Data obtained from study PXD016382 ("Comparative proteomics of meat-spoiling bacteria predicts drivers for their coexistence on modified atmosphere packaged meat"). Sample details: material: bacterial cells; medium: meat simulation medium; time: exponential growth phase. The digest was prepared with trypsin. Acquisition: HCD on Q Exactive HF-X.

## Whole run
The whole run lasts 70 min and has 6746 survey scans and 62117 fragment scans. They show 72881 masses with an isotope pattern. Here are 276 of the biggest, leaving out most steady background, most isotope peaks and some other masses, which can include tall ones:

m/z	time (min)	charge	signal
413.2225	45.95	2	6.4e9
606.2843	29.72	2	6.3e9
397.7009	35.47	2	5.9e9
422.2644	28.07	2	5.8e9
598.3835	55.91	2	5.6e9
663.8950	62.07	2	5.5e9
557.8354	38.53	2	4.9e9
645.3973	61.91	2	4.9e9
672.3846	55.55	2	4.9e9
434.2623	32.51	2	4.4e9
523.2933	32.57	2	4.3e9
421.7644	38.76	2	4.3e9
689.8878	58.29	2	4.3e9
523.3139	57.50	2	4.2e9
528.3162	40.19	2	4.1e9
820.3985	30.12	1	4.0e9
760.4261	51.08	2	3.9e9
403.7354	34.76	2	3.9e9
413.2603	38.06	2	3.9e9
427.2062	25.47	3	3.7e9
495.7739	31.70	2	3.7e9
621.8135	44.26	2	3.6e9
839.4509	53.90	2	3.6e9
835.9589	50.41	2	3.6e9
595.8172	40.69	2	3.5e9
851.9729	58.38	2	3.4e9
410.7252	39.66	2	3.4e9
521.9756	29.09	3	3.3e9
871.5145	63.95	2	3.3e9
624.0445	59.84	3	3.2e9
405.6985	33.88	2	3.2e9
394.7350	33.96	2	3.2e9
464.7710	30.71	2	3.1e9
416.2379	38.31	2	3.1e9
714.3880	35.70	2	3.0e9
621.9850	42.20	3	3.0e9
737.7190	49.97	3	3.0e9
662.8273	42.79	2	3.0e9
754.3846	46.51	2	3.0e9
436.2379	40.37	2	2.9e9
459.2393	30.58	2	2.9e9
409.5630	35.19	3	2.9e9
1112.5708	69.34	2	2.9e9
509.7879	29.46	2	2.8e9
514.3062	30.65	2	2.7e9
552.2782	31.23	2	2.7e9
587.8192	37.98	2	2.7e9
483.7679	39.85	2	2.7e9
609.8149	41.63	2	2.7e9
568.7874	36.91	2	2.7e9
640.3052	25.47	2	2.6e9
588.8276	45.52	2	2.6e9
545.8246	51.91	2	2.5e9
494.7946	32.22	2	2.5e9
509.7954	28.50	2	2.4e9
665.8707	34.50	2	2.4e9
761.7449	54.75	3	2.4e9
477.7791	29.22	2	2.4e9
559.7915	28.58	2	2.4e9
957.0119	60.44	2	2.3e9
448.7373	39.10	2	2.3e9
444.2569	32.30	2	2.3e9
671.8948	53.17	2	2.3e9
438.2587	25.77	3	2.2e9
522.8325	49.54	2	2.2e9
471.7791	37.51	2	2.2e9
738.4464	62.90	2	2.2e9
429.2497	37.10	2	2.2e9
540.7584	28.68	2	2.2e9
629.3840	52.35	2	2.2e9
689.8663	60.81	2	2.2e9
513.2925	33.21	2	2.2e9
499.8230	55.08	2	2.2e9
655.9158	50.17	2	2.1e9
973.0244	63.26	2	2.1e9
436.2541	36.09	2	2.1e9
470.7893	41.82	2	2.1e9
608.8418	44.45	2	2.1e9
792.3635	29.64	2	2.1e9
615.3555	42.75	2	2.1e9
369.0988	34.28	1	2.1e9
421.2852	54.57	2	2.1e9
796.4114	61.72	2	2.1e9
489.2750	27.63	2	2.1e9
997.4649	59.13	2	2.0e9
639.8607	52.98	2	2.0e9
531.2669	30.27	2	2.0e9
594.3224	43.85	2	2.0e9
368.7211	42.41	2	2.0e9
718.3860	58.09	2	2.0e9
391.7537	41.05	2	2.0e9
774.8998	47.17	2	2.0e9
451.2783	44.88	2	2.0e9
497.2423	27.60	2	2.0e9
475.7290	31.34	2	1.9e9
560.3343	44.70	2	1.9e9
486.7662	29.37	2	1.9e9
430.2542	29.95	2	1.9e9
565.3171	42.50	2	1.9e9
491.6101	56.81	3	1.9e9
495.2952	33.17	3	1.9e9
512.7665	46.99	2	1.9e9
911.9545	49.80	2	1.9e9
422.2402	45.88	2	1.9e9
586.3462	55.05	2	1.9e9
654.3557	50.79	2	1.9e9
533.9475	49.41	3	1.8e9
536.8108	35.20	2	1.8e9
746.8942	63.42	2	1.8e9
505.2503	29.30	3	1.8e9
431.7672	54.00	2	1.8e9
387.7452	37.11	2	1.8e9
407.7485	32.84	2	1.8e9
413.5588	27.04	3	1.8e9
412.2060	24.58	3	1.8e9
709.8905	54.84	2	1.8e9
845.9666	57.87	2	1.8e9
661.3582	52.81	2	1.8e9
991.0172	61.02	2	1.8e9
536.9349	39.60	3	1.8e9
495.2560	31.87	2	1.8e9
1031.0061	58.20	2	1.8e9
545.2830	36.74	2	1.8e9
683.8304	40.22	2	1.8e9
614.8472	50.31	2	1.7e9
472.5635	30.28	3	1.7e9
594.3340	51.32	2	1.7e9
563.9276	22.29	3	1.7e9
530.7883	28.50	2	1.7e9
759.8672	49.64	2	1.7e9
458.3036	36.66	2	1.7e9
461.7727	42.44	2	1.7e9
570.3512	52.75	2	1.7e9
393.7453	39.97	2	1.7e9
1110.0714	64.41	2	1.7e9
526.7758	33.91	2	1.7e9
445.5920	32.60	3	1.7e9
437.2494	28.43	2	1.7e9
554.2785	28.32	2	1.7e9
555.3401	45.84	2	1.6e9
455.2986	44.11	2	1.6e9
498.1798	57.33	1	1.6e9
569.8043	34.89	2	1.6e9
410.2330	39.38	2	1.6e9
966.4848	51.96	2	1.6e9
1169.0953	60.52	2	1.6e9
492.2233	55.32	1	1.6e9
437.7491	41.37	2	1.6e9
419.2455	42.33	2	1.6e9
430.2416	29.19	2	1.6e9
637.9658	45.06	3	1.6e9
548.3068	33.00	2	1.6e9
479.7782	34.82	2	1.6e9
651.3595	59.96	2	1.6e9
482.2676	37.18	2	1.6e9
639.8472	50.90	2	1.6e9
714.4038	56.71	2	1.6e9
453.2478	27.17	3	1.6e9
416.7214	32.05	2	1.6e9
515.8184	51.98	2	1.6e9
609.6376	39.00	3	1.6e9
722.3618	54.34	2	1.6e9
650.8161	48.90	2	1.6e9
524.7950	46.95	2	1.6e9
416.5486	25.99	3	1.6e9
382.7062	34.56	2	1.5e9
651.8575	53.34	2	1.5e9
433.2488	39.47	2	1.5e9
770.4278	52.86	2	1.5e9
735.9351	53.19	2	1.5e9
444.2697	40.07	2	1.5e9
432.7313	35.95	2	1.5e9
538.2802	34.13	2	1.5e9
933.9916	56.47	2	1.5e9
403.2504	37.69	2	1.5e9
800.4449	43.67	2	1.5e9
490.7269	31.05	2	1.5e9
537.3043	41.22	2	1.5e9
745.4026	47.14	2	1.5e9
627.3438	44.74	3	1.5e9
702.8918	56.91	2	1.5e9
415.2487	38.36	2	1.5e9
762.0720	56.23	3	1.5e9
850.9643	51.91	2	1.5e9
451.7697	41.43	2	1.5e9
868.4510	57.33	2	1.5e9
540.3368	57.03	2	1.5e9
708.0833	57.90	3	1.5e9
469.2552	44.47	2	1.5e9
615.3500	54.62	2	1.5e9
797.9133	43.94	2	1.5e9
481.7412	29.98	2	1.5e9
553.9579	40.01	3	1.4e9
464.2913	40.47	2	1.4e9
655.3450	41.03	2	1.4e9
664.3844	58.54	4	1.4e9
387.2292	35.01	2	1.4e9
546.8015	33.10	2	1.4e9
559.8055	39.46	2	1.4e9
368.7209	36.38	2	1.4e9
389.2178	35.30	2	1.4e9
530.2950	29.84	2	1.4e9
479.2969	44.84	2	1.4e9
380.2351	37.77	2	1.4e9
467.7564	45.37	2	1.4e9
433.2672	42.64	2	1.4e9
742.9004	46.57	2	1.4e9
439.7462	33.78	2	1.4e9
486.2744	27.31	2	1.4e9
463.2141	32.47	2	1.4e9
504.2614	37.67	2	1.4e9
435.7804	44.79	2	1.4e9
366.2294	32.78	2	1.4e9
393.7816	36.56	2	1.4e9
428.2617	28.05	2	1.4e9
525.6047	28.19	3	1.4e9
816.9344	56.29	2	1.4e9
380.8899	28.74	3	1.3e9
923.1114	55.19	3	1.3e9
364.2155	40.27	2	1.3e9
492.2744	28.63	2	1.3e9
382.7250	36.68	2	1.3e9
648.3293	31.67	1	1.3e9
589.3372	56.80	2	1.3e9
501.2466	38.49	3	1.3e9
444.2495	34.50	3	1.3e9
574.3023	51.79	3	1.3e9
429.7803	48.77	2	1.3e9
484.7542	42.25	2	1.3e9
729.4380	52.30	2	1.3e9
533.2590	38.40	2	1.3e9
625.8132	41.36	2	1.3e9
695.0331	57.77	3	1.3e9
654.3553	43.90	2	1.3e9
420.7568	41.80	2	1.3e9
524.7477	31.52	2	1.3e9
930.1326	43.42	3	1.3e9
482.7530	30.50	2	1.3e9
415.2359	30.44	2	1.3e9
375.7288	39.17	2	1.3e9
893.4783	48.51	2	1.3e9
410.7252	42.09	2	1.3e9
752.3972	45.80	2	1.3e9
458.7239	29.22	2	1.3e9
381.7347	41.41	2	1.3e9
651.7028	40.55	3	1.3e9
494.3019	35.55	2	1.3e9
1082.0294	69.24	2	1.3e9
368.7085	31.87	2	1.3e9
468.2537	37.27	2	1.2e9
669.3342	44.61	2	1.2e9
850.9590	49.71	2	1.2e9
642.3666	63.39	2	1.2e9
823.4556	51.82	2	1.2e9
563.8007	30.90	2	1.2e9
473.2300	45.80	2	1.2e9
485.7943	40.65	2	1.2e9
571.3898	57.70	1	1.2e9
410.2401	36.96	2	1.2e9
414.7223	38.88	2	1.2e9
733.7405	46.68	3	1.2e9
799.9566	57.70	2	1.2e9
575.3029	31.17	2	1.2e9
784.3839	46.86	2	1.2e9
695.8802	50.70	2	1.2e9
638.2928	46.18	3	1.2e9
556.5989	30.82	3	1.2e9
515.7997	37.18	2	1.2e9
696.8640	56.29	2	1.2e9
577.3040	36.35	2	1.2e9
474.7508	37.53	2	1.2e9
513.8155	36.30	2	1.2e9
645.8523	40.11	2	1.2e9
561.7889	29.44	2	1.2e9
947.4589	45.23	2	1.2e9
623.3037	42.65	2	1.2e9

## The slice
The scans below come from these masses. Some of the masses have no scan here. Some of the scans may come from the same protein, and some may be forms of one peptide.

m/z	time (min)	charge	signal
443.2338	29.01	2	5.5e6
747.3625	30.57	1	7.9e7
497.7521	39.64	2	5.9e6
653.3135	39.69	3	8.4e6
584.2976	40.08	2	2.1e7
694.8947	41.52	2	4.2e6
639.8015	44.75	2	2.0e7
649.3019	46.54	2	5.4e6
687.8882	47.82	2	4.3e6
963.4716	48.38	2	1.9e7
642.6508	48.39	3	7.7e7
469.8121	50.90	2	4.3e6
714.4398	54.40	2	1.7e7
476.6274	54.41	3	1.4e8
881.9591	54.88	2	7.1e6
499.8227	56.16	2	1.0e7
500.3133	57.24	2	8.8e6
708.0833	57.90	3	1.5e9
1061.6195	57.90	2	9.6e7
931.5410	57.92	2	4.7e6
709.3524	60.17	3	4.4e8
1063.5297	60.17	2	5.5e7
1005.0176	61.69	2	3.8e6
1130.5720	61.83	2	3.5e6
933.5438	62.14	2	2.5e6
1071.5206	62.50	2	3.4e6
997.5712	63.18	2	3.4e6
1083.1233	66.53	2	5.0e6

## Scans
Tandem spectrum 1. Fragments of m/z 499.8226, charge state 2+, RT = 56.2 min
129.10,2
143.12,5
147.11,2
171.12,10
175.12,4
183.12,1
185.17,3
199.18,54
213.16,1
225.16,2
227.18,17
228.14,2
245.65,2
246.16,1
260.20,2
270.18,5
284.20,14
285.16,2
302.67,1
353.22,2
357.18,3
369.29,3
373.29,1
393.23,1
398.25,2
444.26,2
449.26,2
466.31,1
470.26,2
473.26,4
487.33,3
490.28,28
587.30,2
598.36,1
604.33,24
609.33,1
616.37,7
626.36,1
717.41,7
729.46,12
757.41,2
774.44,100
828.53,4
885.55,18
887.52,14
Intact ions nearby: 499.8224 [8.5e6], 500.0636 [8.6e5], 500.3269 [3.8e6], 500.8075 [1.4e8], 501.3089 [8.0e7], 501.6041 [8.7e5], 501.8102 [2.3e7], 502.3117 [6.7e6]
Assignment: IGVIENLLK
Assignment confidence: very high, 99%
Next best: none close
From: Phosphoglycerate kinase (pgk, A0A5F0N648)
Peak identities: 129.10 is y1-H2O, 143.12 is a2, 147.11 is y1, 171.12 is b2, 260.20 is y2, 270.18 is b3, 373.29 is y3, 487.33 is y4, 598.36 is y5-H2O, 609.33 is b6-NH3, 616.37 is y5, 626.36 is b6, 729.46 is y6, 828.53 is y7, 885.55 is y8
Probable co-eluting peptide: LLGLNPFAR (2+, m/z 500.81): 175.12 is y1, 227.18 is b2, 246.16 is y2, 284.20 is b3, 393.23 is y3, 490.28 is y4, 604.33 is y5, 717.41 is y6, 774.44 is y7, 887.52 is y8

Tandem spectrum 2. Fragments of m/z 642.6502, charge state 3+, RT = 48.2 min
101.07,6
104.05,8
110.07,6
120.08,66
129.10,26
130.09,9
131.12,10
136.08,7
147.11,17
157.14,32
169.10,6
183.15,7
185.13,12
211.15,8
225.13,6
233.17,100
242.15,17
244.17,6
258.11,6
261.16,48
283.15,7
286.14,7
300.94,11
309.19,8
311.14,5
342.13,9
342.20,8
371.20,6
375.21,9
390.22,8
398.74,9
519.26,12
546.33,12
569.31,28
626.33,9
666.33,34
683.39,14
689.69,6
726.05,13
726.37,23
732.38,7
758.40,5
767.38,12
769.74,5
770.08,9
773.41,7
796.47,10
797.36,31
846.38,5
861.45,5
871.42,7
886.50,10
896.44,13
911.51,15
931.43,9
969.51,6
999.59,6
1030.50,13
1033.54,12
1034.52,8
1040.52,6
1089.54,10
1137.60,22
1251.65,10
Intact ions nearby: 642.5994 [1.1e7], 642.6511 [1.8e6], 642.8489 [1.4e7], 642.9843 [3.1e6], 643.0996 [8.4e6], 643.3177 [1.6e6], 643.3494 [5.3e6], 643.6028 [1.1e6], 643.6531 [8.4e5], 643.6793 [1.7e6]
Assignment: AIADMKDGEVVMFENTR
Assignment confidence: very high, 99%
Next best: none close
From: Phosphoglycerate kinase (pgk, A0A5F0N648)
Peak identities: 104.05 is immonium M, 120.08 is immonium F, 157.14 is a2, 185.13 is b2, 286.14 is GEV internal, 371.20 is b4, 390.22 is y3, 519.26 is y4, 666.33 is y5, 797.36 is y6, 871.42 is y15++, 896.44 is y7, 931.43 is b9, 1030.50 is b10

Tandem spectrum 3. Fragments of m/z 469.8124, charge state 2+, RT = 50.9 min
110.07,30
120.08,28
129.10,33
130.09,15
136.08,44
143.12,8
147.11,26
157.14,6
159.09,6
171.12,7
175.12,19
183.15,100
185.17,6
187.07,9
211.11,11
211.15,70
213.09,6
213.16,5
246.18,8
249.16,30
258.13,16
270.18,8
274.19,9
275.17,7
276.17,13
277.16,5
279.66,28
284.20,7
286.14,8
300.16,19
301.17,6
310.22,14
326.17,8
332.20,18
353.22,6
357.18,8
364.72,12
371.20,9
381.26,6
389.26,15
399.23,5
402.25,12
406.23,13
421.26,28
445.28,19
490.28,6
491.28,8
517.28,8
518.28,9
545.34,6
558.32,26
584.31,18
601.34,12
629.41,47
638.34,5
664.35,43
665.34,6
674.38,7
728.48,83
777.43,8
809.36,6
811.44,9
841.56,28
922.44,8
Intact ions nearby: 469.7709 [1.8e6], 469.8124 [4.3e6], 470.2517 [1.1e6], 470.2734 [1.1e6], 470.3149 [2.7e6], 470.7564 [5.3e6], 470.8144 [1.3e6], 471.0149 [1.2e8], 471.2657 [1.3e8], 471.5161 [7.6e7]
Assignment: PLVAILGGAK
Assignment confidence: very high, 99%
Next best: none close
From: Phosphoglycerate kinase (pgk, A0A5F0N648)
Peak identities: 129.10 is y1-H2O, 130.09 is y1-NH3, 147.11 is y1, 183.15 is a2, 211.15 is b2, 275.17 is y3, 284.20 is LVA internal, 310.22 is b3, 332.20 is y4, 381.26 is b4, 445.28 is y5, 629.41 is y7, 728.48 is y8, 841.56 is y9

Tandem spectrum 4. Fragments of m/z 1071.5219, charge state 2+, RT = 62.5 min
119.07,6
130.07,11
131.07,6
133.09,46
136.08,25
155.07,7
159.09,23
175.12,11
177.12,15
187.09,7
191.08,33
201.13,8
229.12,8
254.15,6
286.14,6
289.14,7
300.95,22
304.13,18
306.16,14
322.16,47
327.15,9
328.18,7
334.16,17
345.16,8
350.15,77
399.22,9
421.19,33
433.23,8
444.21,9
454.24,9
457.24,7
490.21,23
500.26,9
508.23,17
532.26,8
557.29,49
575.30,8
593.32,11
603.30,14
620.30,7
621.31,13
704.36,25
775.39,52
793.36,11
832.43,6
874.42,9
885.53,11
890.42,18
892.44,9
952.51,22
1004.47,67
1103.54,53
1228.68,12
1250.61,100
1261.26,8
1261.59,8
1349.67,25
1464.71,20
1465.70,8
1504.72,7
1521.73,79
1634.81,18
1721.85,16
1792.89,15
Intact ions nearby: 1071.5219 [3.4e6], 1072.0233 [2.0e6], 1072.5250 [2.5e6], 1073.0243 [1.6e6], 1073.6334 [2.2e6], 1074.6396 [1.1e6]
Assignment: YWASLGDVFVNDAFGTAH(ox)R
Assignment confidence: moderate, 75%
Next best: none close
From: Phosphoglycerate kinase (pgk, A0A5F0N648), if the peptide is right
Peak identities: 136.08 is immonium Y, 159.09 is immonium W, 175.12 is y1, 201.13 is SL internal, 286.14 is LGD internal, 322.16 is a2, 327.15 is WAS-H2O internal, 328.18 is y2, 345.16 is WAS internal, 350.15 is b2, 399.22 is y3, 421.19 is b3, 490.21 is b4-H2O, 500.26 is y4, 508.23 is b4, 557.29 is y5, 593.32 is a5, 603.30 is b5-H2O, 621.31 is b5, 704.36 is y6, 775.39 is y7, 793.36 is b7, 874.42 is b8-H2O, 890.42 is y8, 892.44 is b8, 1004.47 is y9, 1103.54 is y10, 1250.61 is y11, 1349.67 is y12, 1464.71 is y13, 1521.73 is y14, 1634.81 is y15, 1721.85 is y16, 1792.89 is y17

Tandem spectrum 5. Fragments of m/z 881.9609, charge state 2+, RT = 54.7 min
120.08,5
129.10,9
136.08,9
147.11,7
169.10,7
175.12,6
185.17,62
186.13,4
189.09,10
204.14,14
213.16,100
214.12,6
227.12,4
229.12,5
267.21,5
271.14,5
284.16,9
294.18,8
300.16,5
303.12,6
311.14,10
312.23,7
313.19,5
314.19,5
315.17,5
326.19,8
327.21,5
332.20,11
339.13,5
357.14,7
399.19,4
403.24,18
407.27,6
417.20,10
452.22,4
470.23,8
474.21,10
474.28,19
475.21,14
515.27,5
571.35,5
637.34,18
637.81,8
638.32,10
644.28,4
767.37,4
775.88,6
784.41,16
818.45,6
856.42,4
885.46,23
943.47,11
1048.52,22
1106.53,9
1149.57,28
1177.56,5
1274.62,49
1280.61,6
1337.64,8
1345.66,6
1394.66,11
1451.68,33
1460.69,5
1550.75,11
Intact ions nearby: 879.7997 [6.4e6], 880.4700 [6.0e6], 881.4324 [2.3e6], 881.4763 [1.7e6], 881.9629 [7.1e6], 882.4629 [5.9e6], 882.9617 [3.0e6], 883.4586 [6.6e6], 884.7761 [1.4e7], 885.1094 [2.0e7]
Assignment: VLVGGGMTYTFYAAQGK
Assignment confidence: very high, 99%
Next best: none close
From: Phosphoglycerate kinase (pgk, A0A5F0N648)
Peak identities: 120.08 is immonium F, 129.10 is y1-H2O, 136.08 is immonium Y, 147.11 is y1, 185.17 is a2, 186.13 is y2-H2O, 204.14 is y2, 213.16 is b2, 214.12 is VGG internal, 271.14 is AAQ internal, 303.12 is GGGM internal, 311.14 is FY internal, 312.23 is b3, 314.19 is y3-H2O, 315.17 is y3-NH3, 327.21 is LVGG internal, 332.20 is y3, 403.24 is y4, 474.28 is y5, 637.34 is y6, 775.88 is y15++, 784.41 is y7, 885.46 is y8, 1048.52 is y9, 1149.57 is y10, 1280.61 is y11, 1337.64 is y12, 1394.66 is y13, 1451.68 is y14, 1550.75 is y15

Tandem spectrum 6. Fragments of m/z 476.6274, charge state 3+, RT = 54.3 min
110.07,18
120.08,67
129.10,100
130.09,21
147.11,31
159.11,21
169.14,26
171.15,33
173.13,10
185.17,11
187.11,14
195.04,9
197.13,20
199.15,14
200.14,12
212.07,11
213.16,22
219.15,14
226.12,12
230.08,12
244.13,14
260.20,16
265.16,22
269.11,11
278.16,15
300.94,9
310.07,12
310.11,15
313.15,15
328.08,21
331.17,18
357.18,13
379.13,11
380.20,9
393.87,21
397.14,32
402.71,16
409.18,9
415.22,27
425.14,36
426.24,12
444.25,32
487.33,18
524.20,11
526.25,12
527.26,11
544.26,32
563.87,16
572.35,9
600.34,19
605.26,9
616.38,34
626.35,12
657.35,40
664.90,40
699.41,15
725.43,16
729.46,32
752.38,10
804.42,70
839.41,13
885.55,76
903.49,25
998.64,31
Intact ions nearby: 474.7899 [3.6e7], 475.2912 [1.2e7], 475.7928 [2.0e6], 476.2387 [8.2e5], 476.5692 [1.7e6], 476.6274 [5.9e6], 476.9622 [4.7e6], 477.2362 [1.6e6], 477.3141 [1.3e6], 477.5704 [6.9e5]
Against scan 1, the neutral mass is about 429.23 Da heavier. Shared peaks include scan 1's y1, y2, y4, y5, y6 and y8. Moved by the same mass: that scan's b2 to 600.34 (b6 here), b3 to 699.41 (b7 here).
Assignment: VSDKIGVIENLLK
Assignment confidence: very high, 99%
Next best: none close
From: Phosphoglycerate kinase (pgk, A0A5F0N648)
Peak identities: 129.10 is y1-H2O, 130.09 is y1-NH3, 147.11 is y1, 159.11 is a2, 187.11 is b2, 260.20 is y2, 313.15 is SDK-H2O internal, 331.17 is SDK internal, 357.18 is IEN internal, 444.25 is SDKI internal, 487.33 is y4, 563.87 is y10++, 572.35 is a6, 600.34 is b6, 616.38 is y5, 664.90 is y12++, 699.41 is b7, 729.46 is y6, 885.55 is y8, 998.64 is y9

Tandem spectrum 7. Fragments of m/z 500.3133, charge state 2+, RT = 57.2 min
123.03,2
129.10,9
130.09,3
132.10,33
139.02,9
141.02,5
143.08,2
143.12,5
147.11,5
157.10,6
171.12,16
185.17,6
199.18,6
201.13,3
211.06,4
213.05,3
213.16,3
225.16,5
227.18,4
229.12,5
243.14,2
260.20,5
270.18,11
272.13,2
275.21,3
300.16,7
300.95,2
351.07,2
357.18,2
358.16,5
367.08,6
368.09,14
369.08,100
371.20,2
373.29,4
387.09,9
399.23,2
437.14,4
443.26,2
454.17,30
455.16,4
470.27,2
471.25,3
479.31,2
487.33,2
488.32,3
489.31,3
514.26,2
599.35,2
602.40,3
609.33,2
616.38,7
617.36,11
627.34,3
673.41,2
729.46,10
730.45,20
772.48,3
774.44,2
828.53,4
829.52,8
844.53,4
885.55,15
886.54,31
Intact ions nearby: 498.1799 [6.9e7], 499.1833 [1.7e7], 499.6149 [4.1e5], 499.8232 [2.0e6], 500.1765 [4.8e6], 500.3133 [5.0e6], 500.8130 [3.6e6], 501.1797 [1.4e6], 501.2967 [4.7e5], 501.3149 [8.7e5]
Compared with scan 1, this peptide measures about 0.98 Da heavier. The peaks in common include scan 1's b2, b3, y1, y2 and y3. Shifted by that mass: that scan's b6 to 627.34, y4 to 488.32, y5 to 617.36, y6 to 730.45, y7 to 829.52.
Assignment: IGVIEN(deam)LLK
Assignment confidence: very high, 98%
Next best: none close
From: Phosphoglycerate kinase (pgk, A0A5F0N648)
Peak identities: 129.10 is y1-H2O, 130.09 is y1-NH3, 143.12 is a2, 147.11 is y1, 171.12 is b2, 260.20 is y2, 270.18 is b3, 358.16 is IEN(deam) internal, 373.29 is y3, 399.23 is GVIE internal, 471.25 is IEN(deam)L internal, 488.32 is y4, 599.35 is y5-H2O, 609.33 is b6-H2O, 617.36 is y5, 627.34 is b6, 730.45 is y6, 829.52 is y7, 886.54 is y8

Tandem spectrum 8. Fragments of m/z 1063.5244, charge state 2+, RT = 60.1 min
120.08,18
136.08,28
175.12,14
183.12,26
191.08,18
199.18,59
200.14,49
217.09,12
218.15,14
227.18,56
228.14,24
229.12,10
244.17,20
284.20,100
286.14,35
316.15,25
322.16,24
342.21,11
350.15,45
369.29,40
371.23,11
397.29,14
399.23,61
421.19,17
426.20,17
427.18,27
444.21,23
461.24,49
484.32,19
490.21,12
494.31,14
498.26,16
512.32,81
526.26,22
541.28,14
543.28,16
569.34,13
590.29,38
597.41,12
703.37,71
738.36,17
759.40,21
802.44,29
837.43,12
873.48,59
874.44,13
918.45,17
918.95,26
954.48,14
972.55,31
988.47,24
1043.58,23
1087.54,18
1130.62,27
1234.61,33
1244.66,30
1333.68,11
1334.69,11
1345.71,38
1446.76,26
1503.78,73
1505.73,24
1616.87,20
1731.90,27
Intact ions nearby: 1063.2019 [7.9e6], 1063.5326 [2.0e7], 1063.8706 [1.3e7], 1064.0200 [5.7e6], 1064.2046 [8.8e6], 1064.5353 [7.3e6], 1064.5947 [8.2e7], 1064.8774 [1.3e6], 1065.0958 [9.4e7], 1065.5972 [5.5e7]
Assignment: YWASLGDVFVNDAFGTAHR
Assignment confidence: very high, 99%
Next best: none close
From: Phosphoglycerate kinase (pgk, A0A5F0N648)
Peak identities: 120.08 is immonium F, 136.08 is immonium Y, 175.12 is y1, 322.16 is a2, 350.15 is b2, 421.19 is b3, 490.21 is b4-H2O, 759.40 is y7, 988.47 is y9, 1087.54 is y10, 1234.61 is y11, 1333.68 is y12, 1334.69 is y12 13C, 1505.73 is y14

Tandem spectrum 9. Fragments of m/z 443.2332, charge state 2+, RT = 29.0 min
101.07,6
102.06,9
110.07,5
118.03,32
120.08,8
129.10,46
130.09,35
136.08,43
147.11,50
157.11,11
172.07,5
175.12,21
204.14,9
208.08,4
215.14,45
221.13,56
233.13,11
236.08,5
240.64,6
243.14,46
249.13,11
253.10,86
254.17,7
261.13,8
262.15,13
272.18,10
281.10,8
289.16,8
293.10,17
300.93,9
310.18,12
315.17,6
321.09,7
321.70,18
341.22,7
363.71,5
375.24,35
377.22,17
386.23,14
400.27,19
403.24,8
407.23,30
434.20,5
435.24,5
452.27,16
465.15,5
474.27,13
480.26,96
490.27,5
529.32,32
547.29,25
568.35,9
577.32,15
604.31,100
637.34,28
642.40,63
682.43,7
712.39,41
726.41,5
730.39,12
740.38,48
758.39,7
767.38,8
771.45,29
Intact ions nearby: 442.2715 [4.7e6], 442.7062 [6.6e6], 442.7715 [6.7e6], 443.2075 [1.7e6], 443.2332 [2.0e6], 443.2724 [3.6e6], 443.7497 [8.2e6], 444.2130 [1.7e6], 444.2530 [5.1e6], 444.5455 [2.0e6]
Against scan 5, this peptide measures about 877.46 Da lighter. Recurring here: that scan's y1, y2, y4, y5 and y6.
Assignment: TFYAAQGK
Assignment confidence: very high, 98%
Next best: none close
From: Phosphoglycerate kinase (pgk, A0A5F0N648)
Peak identities: 101.07 is immonium Q, 120.08 is immonium F, 129.10 is y1-H2O, 130.09 is y1-NH3, 136.08 is immonium Y, 147.11 is y1, 204.14 is y2, 221.13 is a2, 249.13 is b2, 315.17 is y3-NH3, 403.24 is y4, 474.27 is y5, 637.34 is y6, 767.38 is y7-NH3

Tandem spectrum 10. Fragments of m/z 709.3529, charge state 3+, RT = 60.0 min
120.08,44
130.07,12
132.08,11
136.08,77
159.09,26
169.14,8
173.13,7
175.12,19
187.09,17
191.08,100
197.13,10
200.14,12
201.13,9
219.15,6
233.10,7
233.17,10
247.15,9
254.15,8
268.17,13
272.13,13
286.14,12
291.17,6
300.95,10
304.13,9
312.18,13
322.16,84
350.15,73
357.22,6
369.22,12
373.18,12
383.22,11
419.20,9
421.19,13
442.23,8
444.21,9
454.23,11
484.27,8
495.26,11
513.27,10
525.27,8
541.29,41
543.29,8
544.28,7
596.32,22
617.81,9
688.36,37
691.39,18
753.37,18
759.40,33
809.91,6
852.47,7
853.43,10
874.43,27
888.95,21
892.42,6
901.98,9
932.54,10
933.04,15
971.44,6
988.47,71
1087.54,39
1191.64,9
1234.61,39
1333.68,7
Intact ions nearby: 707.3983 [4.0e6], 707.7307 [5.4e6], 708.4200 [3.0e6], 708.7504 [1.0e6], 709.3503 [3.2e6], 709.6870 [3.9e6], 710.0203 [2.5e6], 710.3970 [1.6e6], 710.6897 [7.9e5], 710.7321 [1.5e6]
The same neutral mass as scan 8, in a different charge state and at about the same time. Shared peaks include scan 8's b2, b3, y1, y7, y9, y10, y11 and y12.
Assignment: YWASLGDVFVNDAFGTAHR
Assignment confidence: very high, 99%
Next best: none close
From: Phosphoglycerate kinase (pgk, A0A5F0N648)
Peak identities: 120.08 is immonium F, 136.08 is immonium Y, 159.09 is immonium W, 173.13 is SL-CO internal, 175.12 is y1, 201.13 is SL internal, 219.15 is VF-CO internal, 247.15 is VF internal, 272.13 is GDV internal, 286.14 is LGD internal, 312.18 is y2, 322.16 is a2, 350.15 is b2, 373.18 is SLGD internal, 383.22 is y3, 421.19 is b3, 484.27 is y4, 541.29 is y5, 544.28 is y10++, 617.81 is y11++, 688.36 is y6, 753.37 is y14++, 759.40 is y7, 809.91 is y15++, 853.43 is y16++, 874.43 is y8, 888.95 is y17++, 971.44 is y9-NH3, 988.47 is y9, 1087.54 is y10, 1234.61 is y11, 1333.68 is y12

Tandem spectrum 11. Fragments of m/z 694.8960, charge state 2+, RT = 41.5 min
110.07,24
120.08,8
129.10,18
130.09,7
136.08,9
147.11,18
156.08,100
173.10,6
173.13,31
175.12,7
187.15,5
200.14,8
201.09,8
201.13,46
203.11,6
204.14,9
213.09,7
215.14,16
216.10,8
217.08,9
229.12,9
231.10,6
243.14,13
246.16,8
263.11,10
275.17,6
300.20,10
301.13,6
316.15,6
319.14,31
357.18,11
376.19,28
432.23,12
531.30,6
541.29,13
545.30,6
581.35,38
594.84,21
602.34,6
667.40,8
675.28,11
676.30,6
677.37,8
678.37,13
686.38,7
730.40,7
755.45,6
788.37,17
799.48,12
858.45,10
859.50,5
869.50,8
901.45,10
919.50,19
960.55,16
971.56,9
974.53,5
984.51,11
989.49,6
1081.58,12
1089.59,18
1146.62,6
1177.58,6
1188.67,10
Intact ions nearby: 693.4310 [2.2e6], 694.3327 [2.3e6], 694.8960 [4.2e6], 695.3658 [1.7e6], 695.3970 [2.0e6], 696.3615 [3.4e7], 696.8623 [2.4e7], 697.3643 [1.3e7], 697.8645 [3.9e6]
Assignment: SLVETDK(cam)IDLAK
Assignment confidence: very low, 25%
Next best: none close
From: Phosphoglycerate kinase (pgk, A0A5F0N648), if the peptide is right
Peak identities: 129.10 is y1-H2O, 130.09 is y1-NH3, 147.11 is y1, 173.13 is a2, 200.14 is y2-H2O, 201.13 is b2, 300.20 is b3, 545.30 is y9++, 594.84 is y10++, 686.38 is prec-NH3++, 859.50 is y7, 960.55 is y8, 1089.59 is y9, 1188.67 is y10

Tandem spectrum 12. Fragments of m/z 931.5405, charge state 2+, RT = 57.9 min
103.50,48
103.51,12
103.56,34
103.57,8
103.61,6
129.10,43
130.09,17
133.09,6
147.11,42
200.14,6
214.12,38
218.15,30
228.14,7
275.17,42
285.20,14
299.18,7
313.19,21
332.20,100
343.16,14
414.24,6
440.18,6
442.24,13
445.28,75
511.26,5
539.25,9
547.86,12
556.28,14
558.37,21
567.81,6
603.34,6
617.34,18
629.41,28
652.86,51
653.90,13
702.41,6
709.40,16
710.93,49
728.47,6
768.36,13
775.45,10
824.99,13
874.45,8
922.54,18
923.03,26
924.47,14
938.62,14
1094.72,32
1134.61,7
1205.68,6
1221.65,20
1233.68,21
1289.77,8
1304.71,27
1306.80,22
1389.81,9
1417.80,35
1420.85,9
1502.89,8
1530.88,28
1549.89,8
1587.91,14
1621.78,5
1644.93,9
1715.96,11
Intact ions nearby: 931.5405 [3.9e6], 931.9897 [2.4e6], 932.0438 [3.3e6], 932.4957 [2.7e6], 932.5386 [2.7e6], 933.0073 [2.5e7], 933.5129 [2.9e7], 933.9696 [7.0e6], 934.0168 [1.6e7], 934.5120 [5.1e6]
Against scan 3, this peptide measures about 923.46 Da heavier. Recurring here: scan 3's y1, y3, y4, y5, y7 and y8. Shifted by that mass: scan 3's b2 to 1134.61 (b11 here), b3 to 1233.68 (b12 here), b4 to 1304.71 (b13 here).
Assignment: GGVVENPDRPLVAILGGAK
Assignment confidence: very high, 99%
Next best: none close
From: Phosphoglycerate kinase (pgk, A0A5F0N648)
Peak identities: 129.10 is y1-H2O, 130.09 is y1-NH3, 147.11 is y1, 200.14 is y2-H2O, 214.12 is b3, 218.15 is y2, 228.14 is LGG internal, 275.17 is y3, 285.20 is a4, 299.18 is LGGA internal, 313.19 is b4, 332.20 is y4, 343.16 is VEN internal, 414.24 is a5, 442.24 is b5, 445.28 is y5, 511.26 is b10++, 539.25 is b6-NH3, 547.86 is y11++, 556.28 is b6, 558.37 is y6, 567.81 is b11++, 617.34 is b12++, 629.41 is y7, 652.86 is b13++, 653.90 is y13++, 702.41 is y14-NH3++, 709.40 is b14++, 710.93 is y14++, 728.47 is y8, 768.36 is b8, 775.45 is y15++, 824.99 is y16++, 922.54 is prec-H2O++, 923.03 is prec-NH3++, 924.47 is b9, 938.62 is y10, 1094.72 is y11, 1134.61 is b11, 1205.68 is a12, 1233.68 is b12, 1289.77 is y13-NH3, 1304.71 is b13, 1306.80 is y13, 1389.81 is a14, 1417.80 is b14, 1420.85 is y14, 1502.89 is a15, 1530.88 is b15, 1549.89 is y15, 1587.91 is b16, 1644.93 is b17, 1715.96 is b18

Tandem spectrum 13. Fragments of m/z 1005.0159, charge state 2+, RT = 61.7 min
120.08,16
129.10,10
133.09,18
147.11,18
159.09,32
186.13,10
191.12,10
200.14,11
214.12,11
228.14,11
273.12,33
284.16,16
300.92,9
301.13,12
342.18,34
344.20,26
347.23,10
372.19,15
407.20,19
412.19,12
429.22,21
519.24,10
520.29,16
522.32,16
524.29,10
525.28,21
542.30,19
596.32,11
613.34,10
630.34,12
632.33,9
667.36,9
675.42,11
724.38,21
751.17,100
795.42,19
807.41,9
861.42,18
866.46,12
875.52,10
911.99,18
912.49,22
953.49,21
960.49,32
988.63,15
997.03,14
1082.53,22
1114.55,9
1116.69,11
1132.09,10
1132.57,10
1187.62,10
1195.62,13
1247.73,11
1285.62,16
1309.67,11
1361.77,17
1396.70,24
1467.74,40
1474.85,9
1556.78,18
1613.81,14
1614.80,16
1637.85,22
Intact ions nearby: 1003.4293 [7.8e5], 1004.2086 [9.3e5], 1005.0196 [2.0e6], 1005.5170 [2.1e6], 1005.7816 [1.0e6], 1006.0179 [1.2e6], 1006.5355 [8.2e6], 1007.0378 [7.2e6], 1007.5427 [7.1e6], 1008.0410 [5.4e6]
Assignment: ASNVGIASNLESAAGFLMEK
Assignment confidence: very high, 99%
Next best: none close
From: Phosphoglycerate kinase (pgk, A0A5F0N648)
Peak identities: 120.08 is immonium F, 129.10 is y1-H2O, 147.11 is y1, 186.13 is NV-CO internal, 200.14 is NL-CO internal, 214.12 is NV internal, 228.14 is NL internal, 273.12 is b3, 344.20 is a4, 372.19 is b4, 407.20 is y3, 412.19 is b5-NH3, 429.22 is b5, 520.29 is y4, 524.29 is b6-H2O, 525.28 is b6-NH3, 542.30 is b6, 596.32 is b7-NH3, 613.34 is b7, 667.36 is y5, 724.38 is y6, 795.42 is y7, 866.46 is y8, 953.49 is y9, 960.49 is y19-H2O++, 1082.53 is y10, 1195.62 is y11, 1309.67 is y12, 1396.70 is y13, 1467.74 is y14, 1637.85 is y16

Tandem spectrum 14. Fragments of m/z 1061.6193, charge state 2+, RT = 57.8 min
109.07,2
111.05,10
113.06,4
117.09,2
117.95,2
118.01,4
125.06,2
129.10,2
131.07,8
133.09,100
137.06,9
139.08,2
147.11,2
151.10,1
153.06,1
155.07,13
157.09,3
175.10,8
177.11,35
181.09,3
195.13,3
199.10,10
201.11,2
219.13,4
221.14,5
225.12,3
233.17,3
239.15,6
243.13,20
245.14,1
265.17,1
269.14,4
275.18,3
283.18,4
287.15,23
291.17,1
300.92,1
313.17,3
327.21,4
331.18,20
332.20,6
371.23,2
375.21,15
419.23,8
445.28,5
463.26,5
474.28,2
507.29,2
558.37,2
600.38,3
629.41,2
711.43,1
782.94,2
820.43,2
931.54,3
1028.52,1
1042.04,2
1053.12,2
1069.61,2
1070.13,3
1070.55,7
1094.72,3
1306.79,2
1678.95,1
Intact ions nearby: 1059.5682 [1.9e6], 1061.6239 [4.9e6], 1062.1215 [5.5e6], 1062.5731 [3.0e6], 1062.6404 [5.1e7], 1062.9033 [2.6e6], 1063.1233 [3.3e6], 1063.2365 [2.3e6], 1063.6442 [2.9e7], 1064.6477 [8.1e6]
Compared with scan 12, this peptide measures about 260.16 Da heavier. The two peak together, so the shorter may have broken off the longer in the ion source. Shared peaks include that scan's y1, y3, y4, y5, y6, y7, y11 and y13. Shifted by that mass, divided by the ion's charge: scan 12's b3 to 474.28 (b5 here), b8 to 1028.52 (b10 here), b13++ to 782.94 (b15++ here).
Assignment: FIGGVVENPDRPLVAILGGAK
Assignment confidence: high, 90%
Next best: none close
From: Phosphoglycerate kinase (pgk, A0A5F0N648)
Peak identities: 129.10 is y1-H2O, 147.11 is y1, 233.17 is a2, 275.18 is y3, 332.20 is y4, 375.21 is b4, 445.28 is y5, 474.28 is b5, 558.37 is y6, 629.41 is y7, 782.94 is b15++, 931.54 is y19++, 1028.52 is b10, 1053.12 is prec-NH3++, 1094.72 is y11, 1306.79 is y13

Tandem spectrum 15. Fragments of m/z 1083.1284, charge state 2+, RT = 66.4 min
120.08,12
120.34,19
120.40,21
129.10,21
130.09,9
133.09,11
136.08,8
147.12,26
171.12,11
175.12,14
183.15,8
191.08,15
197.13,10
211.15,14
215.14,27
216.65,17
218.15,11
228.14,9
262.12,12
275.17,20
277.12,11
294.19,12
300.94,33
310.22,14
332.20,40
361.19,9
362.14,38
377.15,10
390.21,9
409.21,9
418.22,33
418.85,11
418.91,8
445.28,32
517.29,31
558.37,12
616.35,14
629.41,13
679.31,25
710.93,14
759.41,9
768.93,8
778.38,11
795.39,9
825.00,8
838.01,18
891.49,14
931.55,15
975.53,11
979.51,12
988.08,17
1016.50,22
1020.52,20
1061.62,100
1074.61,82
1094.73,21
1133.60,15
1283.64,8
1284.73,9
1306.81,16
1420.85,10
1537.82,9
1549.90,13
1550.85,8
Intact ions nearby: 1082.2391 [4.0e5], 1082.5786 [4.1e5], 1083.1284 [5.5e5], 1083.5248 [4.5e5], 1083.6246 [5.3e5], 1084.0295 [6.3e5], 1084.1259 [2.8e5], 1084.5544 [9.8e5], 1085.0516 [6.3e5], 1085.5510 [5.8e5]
Against scan 14, the neutral mass is about 43.02 Da heavier. The peaks in common include that scan's y3, y4, y5, y6, y7, y11, y13 and y19++. Moved by the same mass: scan 14's b4 to 418.22, b5 to 517.29.
Assignment: (carb)-FIGGVVENPDRPLVAILGGAK
Assignment confidence: high, 90%
Next best: none close
From: Phosphoglycerate kinase (pgk, A0A5F0N648)
Peak identities: 120.08 is immonium F, 129.10 is y1-H2O, 130.09 is y1-NH3, 147.12 is y1, 191.08 is b1, 218.15 is y2, 228.14 is IGG internal, 275.17 is y3, 310.22 is PLV internal, 332.20 is y4, 361.19 is b3, 418.22 is b4, 445.28 is y5, 517.29 is b5, 558.37 is y6, 616.35 is b6, 629.41 is y7, 710.93 is y14++, 768.93 is b14++, 825.00 is y16++, 931.55 is y19++, 988.08 is y20++, 1074.61 is prec-NH3++, 1094.73 is y11, 1306.81 is y13, 1420.85 is y14, 1549.90 is y15

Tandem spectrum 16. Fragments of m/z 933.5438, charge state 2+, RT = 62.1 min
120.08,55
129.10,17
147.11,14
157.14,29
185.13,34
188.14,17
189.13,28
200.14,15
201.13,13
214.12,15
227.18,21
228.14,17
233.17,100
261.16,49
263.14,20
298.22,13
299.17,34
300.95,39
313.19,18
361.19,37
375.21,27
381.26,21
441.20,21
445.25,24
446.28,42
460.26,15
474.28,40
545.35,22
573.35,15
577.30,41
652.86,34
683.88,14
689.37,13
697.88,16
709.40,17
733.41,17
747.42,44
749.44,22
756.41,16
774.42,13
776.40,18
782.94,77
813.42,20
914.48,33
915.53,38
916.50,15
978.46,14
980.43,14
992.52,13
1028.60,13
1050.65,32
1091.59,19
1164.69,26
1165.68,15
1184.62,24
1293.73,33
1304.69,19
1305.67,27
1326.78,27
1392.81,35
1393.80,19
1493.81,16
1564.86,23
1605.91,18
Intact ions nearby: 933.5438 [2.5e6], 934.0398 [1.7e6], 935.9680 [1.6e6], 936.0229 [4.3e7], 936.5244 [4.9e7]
Against scan 14, the neutral mass is about 256.15 Da lighter. Recurring here: scan 14's b4, b5 and b15++. Shifted by that mass: that scan's y5 to 189.13 (y2 here), y13 to 1050.65 (y10 here).
Assignment: FIGGVVENPDRPLVAILG
Assignment confidence: very high, 99%
Next best: none close
From: Phosphoglycerate kinase (pgk, A0A5F0N648)
Peak identities: 120.08 is immonium F, 189.13 is y2, 214.12 is GGV internal, 228.14 is IGG internal, 233.17 is a2, 261.16 is b2, 298.22 is AIL internal, 313.19 is GGVV internal, 375.21 is b4, 381.26 is PLVA internal, 446.28 is a5, 474.28 is b5, 573.35 is b6, 689.37 is b13-NH3++, 697.88 is b13++, 747.42 is b14++, 774.42 is b15-NH3++, 782.94 is b15++, 1050.65 is y10, 1164.69 is y11, 1184.62 is b11, 1293.73 is y12, 1392.81 is y13, 1493.81 is b14, 1564.86 is b15, 1605.91 is y16

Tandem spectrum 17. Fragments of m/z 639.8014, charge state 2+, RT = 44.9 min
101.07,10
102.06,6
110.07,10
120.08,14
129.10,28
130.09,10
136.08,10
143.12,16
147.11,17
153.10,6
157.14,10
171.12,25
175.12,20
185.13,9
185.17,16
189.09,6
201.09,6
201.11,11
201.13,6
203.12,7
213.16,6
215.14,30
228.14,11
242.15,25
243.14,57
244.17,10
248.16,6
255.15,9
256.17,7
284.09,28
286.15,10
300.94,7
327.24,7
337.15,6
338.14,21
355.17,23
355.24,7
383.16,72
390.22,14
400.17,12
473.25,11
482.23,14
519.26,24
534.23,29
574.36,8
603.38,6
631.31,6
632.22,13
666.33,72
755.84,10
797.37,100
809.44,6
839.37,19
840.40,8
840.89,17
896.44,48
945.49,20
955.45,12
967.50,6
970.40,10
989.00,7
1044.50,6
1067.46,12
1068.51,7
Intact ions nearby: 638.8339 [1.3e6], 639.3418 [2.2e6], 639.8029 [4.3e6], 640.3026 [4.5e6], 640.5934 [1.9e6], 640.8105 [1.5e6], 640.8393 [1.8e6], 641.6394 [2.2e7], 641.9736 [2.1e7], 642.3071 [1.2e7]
Compared with scan 2, the neutral mass is about 647.34 Da lighter. Shared peaks include scan 2's y3, y4, y5, y6 and y7. Moved by the same mass: scan 2's b9 to 284.09 (b3 here), b10 to 383.16 (b4 here).
Assignment: D(-h2o)GEVVMFENTR
Assignment confidence: low, 60%
Next best: DGE(-h2o)VVMFENTR, very low, 30%
From: Phosphoglycerate kinase (pgk, A0A5F0N648)
Peak identities for the leading candidate: 102.06 is immonium E, 120.08 is immonium F, 175.12 is y1, 284.09 is b3, 355.17 is a4, 383.16 is b4, 390.22 is y3, 482.23 is b5, 519.26 is y4, 666.33 is y5, 797.37 is y6, 896.44 is y7

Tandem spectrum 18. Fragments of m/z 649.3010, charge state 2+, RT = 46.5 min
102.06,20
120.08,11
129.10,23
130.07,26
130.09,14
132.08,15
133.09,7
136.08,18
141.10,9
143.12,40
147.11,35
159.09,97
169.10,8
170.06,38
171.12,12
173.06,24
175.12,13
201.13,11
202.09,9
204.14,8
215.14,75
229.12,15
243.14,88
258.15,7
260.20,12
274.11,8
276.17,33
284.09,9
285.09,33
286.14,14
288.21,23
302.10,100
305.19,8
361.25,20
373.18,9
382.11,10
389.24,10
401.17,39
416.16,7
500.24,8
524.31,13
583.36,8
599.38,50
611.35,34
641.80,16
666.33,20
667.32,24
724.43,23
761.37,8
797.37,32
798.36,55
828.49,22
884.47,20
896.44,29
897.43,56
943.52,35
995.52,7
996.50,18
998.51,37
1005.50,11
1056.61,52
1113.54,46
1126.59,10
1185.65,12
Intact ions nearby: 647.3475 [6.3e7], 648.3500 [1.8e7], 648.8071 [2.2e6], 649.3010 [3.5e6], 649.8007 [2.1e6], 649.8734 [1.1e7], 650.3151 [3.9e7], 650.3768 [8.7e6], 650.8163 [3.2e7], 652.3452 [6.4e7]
Assignment: DGEVVMFEN(deam)TR
Assignment confidence: high, 95%
Next best: none close
From: Phosphoglycerate kinase (pgk, A0A5F0N648)
Peak identities: 102.06 is immonium E, 120.08 is immonium F, 173.06 is b2, 175.12 is y1, 274.11 is a3, 276.17 is y2, 284.09 is b3-H2O, 286.14 is GEV internal, 302.10 is b3, 373.18 is a4, 401.17 is b4, 500.24 is b5, 667.32 is y5, 798.36 is y6, 897.43 is y7, 996.50 is y8

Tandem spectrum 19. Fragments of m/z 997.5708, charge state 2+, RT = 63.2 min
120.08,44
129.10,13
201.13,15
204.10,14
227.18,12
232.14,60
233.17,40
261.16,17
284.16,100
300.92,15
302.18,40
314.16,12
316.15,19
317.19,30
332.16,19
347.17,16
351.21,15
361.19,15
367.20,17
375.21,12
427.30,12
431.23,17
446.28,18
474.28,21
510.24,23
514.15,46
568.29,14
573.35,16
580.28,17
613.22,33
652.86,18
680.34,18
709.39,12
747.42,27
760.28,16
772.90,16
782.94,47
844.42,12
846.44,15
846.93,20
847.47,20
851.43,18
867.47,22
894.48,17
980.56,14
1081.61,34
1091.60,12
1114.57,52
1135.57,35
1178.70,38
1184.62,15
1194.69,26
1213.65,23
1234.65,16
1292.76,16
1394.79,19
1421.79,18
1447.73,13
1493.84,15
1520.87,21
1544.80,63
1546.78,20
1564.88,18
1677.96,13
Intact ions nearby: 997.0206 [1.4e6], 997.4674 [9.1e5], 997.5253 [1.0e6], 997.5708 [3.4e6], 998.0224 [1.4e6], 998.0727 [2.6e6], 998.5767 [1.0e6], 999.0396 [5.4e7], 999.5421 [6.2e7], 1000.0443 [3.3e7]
Against scan 16, this peptide measures about 128.05 Da heavier. Recurring here: scan 16's b4, b5, b6, b11, b14, b14++, b15 and b15++. Shifted by that mass: that scan's y2 to 317.19 (y4 here), y10 to 1178.70 (y12 here), y11 to 1292.76 (y13 here), y12 to 1421.79 (y14 here), y13 to 1520.87 (y15 here).
Assignment: FIGGVVENPDRPLVAILGGA
Assignment confidence: very high, 99%
Next best: none close
From: Phosphoglycerate kinase (pgk, A0A5F0N648)
Peak identities: 120.08 is immonium F, 204.10 is y3, 233.17 is a2, 261.16 is b2, 317.19 is y4, 375.21 is b4, 446.28 is a5, 474.28 is b5, 573.35 is b6, 747.42 is b14++, 782.94 is b15++, 1178.70 is y12, 1184.62 is b11, 1292.76 is y13, 1421.79 is y14, 1493.84 is b14, 1520.87 is y15, 1564.88 is b15, 1677.96 is b16

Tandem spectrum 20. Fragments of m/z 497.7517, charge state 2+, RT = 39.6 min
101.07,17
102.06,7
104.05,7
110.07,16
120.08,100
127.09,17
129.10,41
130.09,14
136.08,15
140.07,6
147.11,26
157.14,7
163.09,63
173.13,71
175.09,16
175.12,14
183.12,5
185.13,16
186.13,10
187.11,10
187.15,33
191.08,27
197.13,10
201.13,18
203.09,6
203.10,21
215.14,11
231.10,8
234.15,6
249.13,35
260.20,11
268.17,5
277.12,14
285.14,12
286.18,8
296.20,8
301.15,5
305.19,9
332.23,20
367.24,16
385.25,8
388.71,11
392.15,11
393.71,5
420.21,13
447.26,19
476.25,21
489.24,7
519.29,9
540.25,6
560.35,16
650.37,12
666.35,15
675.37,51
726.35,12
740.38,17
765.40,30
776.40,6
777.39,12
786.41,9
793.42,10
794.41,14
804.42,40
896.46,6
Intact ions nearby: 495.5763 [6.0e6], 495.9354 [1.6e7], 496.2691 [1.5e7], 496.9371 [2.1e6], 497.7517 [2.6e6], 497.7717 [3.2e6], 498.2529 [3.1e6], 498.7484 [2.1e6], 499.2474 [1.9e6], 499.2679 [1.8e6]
Assignment: (carb)-FEDIDGKK
Assignment confidence: high, 90%
Next best: none close
From: Phosphoglycerate kinase (pgk, A0A5F0N648)
Peak identities: 102.06 is immonium E, 120.08 is immonium F, 129.10 is y1-H2O, 130.09 is y1-NH3, 147.11 is y1, 163.09 is a1, 191.08 is b1, 301.15 is DGK internal, 332.23 is y3, 393.71 is y7-H2O++, 447.26 is y4, 489.24 is prec-NH3++, 560.35 is y5, 675.37 is y6, 786.41 is y7-H2O, 804.42 is y7

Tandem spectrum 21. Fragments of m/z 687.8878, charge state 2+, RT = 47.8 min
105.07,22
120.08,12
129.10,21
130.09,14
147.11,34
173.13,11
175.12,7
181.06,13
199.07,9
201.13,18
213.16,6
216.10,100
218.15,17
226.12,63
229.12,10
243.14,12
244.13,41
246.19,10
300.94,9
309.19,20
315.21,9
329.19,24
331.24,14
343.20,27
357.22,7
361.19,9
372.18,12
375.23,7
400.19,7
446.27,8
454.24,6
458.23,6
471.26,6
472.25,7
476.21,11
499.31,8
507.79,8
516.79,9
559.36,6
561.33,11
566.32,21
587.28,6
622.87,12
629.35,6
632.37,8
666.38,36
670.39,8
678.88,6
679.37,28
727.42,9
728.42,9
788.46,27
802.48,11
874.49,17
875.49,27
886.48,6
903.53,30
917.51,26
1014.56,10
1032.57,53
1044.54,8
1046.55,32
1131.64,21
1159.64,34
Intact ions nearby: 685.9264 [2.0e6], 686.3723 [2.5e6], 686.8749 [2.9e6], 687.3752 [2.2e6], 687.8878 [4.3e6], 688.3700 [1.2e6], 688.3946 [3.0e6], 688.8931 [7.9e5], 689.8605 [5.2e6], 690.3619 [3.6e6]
Assignment: (carb)-SLVETDKIDLAK
Assignment confidence: high, 85%
Next best: none close
From: Phosphoglycerate kinase (pgk, A0A5F0N648)
Peak identities: 129.10 is y1-H2O, 130.09 is y1-NH3, 147.11 is y1, 201.13 is y2-NH3, 218.15 is y2, 226.12 is b2-H2O, 244.13 is b2, 315.21 is a3, 331.24 is y3, 343.20 is b3, 357.22 is DKI internal, 446.27 is y4, 454.24 is b4-H2O, 472.25 is b4, 507.79 is y9-H2O++, 516.79 is y9++, 559.36 is y5, 566.32 is y10++, 622.87 is y11++, 678.88 is prec-H2O++, 679.37 is prec-NH3++, 802.48 is y7, 903.53 is y8, 1014.56 is y9-H2O, 1032.57 is y9, 1044.54 is b9, 1131.64 is y10

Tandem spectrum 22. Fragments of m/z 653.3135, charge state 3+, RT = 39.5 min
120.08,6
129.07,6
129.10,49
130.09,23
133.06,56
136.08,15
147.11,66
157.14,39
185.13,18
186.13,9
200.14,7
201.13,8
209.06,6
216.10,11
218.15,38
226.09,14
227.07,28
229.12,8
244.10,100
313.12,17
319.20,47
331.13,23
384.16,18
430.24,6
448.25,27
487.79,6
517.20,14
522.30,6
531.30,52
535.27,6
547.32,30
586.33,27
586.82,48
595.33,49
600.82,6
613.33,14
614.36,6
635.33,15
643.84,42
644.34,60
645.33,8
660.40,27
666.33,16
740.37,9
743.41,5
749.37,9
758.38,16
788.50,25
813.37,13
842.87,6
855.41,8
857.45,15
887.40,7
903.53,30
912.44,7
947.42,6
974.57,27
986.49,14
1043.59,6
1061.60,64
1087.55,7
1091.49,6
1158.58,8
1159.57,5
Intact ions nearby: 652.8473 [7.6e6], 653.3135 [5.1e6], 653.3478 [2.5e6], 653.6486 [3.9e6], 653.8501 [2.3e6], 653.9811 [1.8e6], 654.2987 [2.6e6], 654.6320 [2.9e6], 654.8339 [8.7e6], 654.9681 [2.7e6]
Relative to scan 2, this peptide measures about 31.99 Da heavier. The peaks in common include that scan's b2 and y5. Moved by the same mass, divided by the ion's charge: that scan's y15++ to 887.40.
Assignment: AIADM(ox)KDGEVVM(ox)FENTR
Assignment confidence: high, 90%
Next best: none close
From: Phosphoglycerate kinase (pgk, A0A5F0N648)
Peak identities: 120.08 is immonium F, 157.14 is a2, 185.13 is b2, 666.33 is y5, 749.37 is y6-CH4SO, 813.37 is y6, 855.41 is y15-CH4SO++, 887.40 is y15++, 912.44 is y7, 947.42 is b9

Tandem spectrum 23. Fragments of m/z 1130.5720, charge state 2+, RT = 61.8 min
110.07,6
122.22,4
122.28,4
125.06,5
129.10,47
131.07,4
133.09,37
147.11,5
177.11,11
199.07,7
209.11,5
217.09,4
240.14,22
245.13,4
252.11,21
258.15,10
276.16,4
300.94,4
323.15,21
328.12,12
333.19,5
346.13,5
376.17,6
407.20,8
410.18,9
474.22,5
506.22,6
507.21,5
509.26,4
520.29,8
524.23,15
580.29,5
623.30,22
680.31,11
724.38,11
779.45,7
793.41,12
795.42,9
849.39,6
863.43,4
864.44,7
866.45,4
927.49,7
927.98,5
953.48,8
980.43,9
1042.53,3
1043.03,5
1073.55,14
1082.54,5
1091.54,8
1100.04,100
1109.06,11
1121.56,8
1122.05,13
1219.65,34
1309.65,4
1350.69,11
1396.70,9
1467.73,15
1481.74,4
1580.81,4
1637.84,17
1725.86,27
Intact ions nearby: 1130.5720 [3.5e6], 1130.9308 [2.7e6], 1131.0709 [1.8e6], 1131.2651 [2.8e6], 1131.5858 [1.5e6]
Relative to scan 13, the neutral mass is about 251.11 Da heavier. The peaks in common include that scan's y7, y8, y9, y10, y12, y13, y14 and y16. Moved by the same mass: scan 13's b3 to 524.23 (b5 here), b4 to 623.30 (b6 here), b6 to 793.41 (b8 here), b7 to 864.44 (b9 here).
Assignment: (carb)-AHASNVGIASNLESAAGFLMEK
Assignment confidence: high, 90%
Next best: none close
From: Phosphoglycerate kinase (pgk, A0A5F0N648)
Peak identities: 110.07 is immonium H, 129.10 is y1-H2O, 147.11 is y1, 252.11 is b2, 258.15 is y2-H2O, 276.16 is y2, 323.15 is b3, 407.20 is y3, 410.18 is b4, 506.22 is b5-H2O, 520.29 is y4, 524.23 is b5, 623.30 is b6, 680.31 is b7, 724.38 is y6, 793.41 is b8, 795.42 is y7, 864.44 is b9, 866.45 is y8, 953.48 is y9, 1073.55 is y21++, 1082.54 is y10, 1121.56 is prec-H2O++, 1122.05 is prec-NH3++, 1309.65 is y12, 1396.70 is y13, 1467.73 is y14, 1580.81 is y15, 1637.84 is y16

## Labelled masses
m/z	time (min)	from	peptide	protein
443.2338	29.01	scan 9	TFYAAQGK	pgk
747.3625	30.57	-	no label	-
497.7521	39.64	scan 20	(carb)-FEDIDGKK	pgk
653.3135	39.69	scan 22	AIADM(ox)KDGEVVM(ox)FENTR	pgk
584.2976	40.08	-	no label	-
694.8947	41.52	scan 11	SLVETDK(cam)IDLAK (only a guess)	pgk, if the peptide is right
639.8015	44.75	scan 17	D(-h2o)GEVVMFENTR (site uncertain)	pgk
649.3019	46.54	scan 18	DGEVVMFEN(deam)TR	pgk
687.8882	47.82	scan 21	(carb)-SLVETDKIDLAK	pgk
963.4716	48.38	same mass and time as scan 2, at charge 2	AIADMKDGEVVMFENTR	pgk
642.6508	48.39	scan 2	AIADMKDGEVVMFENTR	pgk
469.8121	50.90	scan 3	PLVAILGGAK	pgk
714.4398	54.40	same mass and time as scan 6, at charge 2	VSDKIGVIENLLK	pgk
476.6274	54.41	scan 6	VSDKIGVIENLLK	pgk
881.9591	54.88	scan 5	VLVGGGMTYTFYAAQGK	pgk
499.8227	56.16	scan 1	IGVIENLLK	pgk
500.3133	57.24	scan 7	IGVIEN(deam)LLK	pgk
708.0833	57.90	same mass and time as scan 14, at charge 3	FIGGVVENPDRPLVAILGGAK	pgk
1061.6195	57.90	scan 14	FIGGVVENPDRPLVAILGGAK	pgk
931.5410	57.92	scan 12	GGVVENPDRPLVAILGGAK	pgk
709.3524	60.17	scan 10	YWASLGDVFVNDAFGTAHR	pgk
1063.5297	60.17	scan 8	YWASLGDVFVNDAFGTAHR	pgk
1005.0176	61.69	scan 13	ASNVGIASNLESAAGFLMEK	pgk
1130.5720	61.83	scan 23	(carb)-AHASNVGIASNLESAAGFLMEK	pgk
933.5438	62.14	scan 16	FIGGVVENPDRPLVAILG	pgk
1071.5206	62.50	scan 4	YWASLGDVFVNDAFGTAH(ox)R (uncertain)	pgk, if the peptide is right
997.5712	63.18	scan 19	FIGGVVENPDRPLVAILGGA	pgk
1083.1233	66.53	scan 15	(carb)-FIGGVVENPDRPLVAILGGAK	pgk

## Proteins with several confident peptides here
- Scans 1, 2, 3, 5, 6, 7, 8, 9, 10, 12, 13, 14, 15, 16, 17, 18, 19, 20, 21, 22 and 23: 16 peptides of Phosphoglycerate kinase (pgk, A0A5F0N648). These scans cover residues 103-127, 138-178, 182-215, 220-236 and 241-252 of its 394 residues. Scans 4 and 11 may belong here too.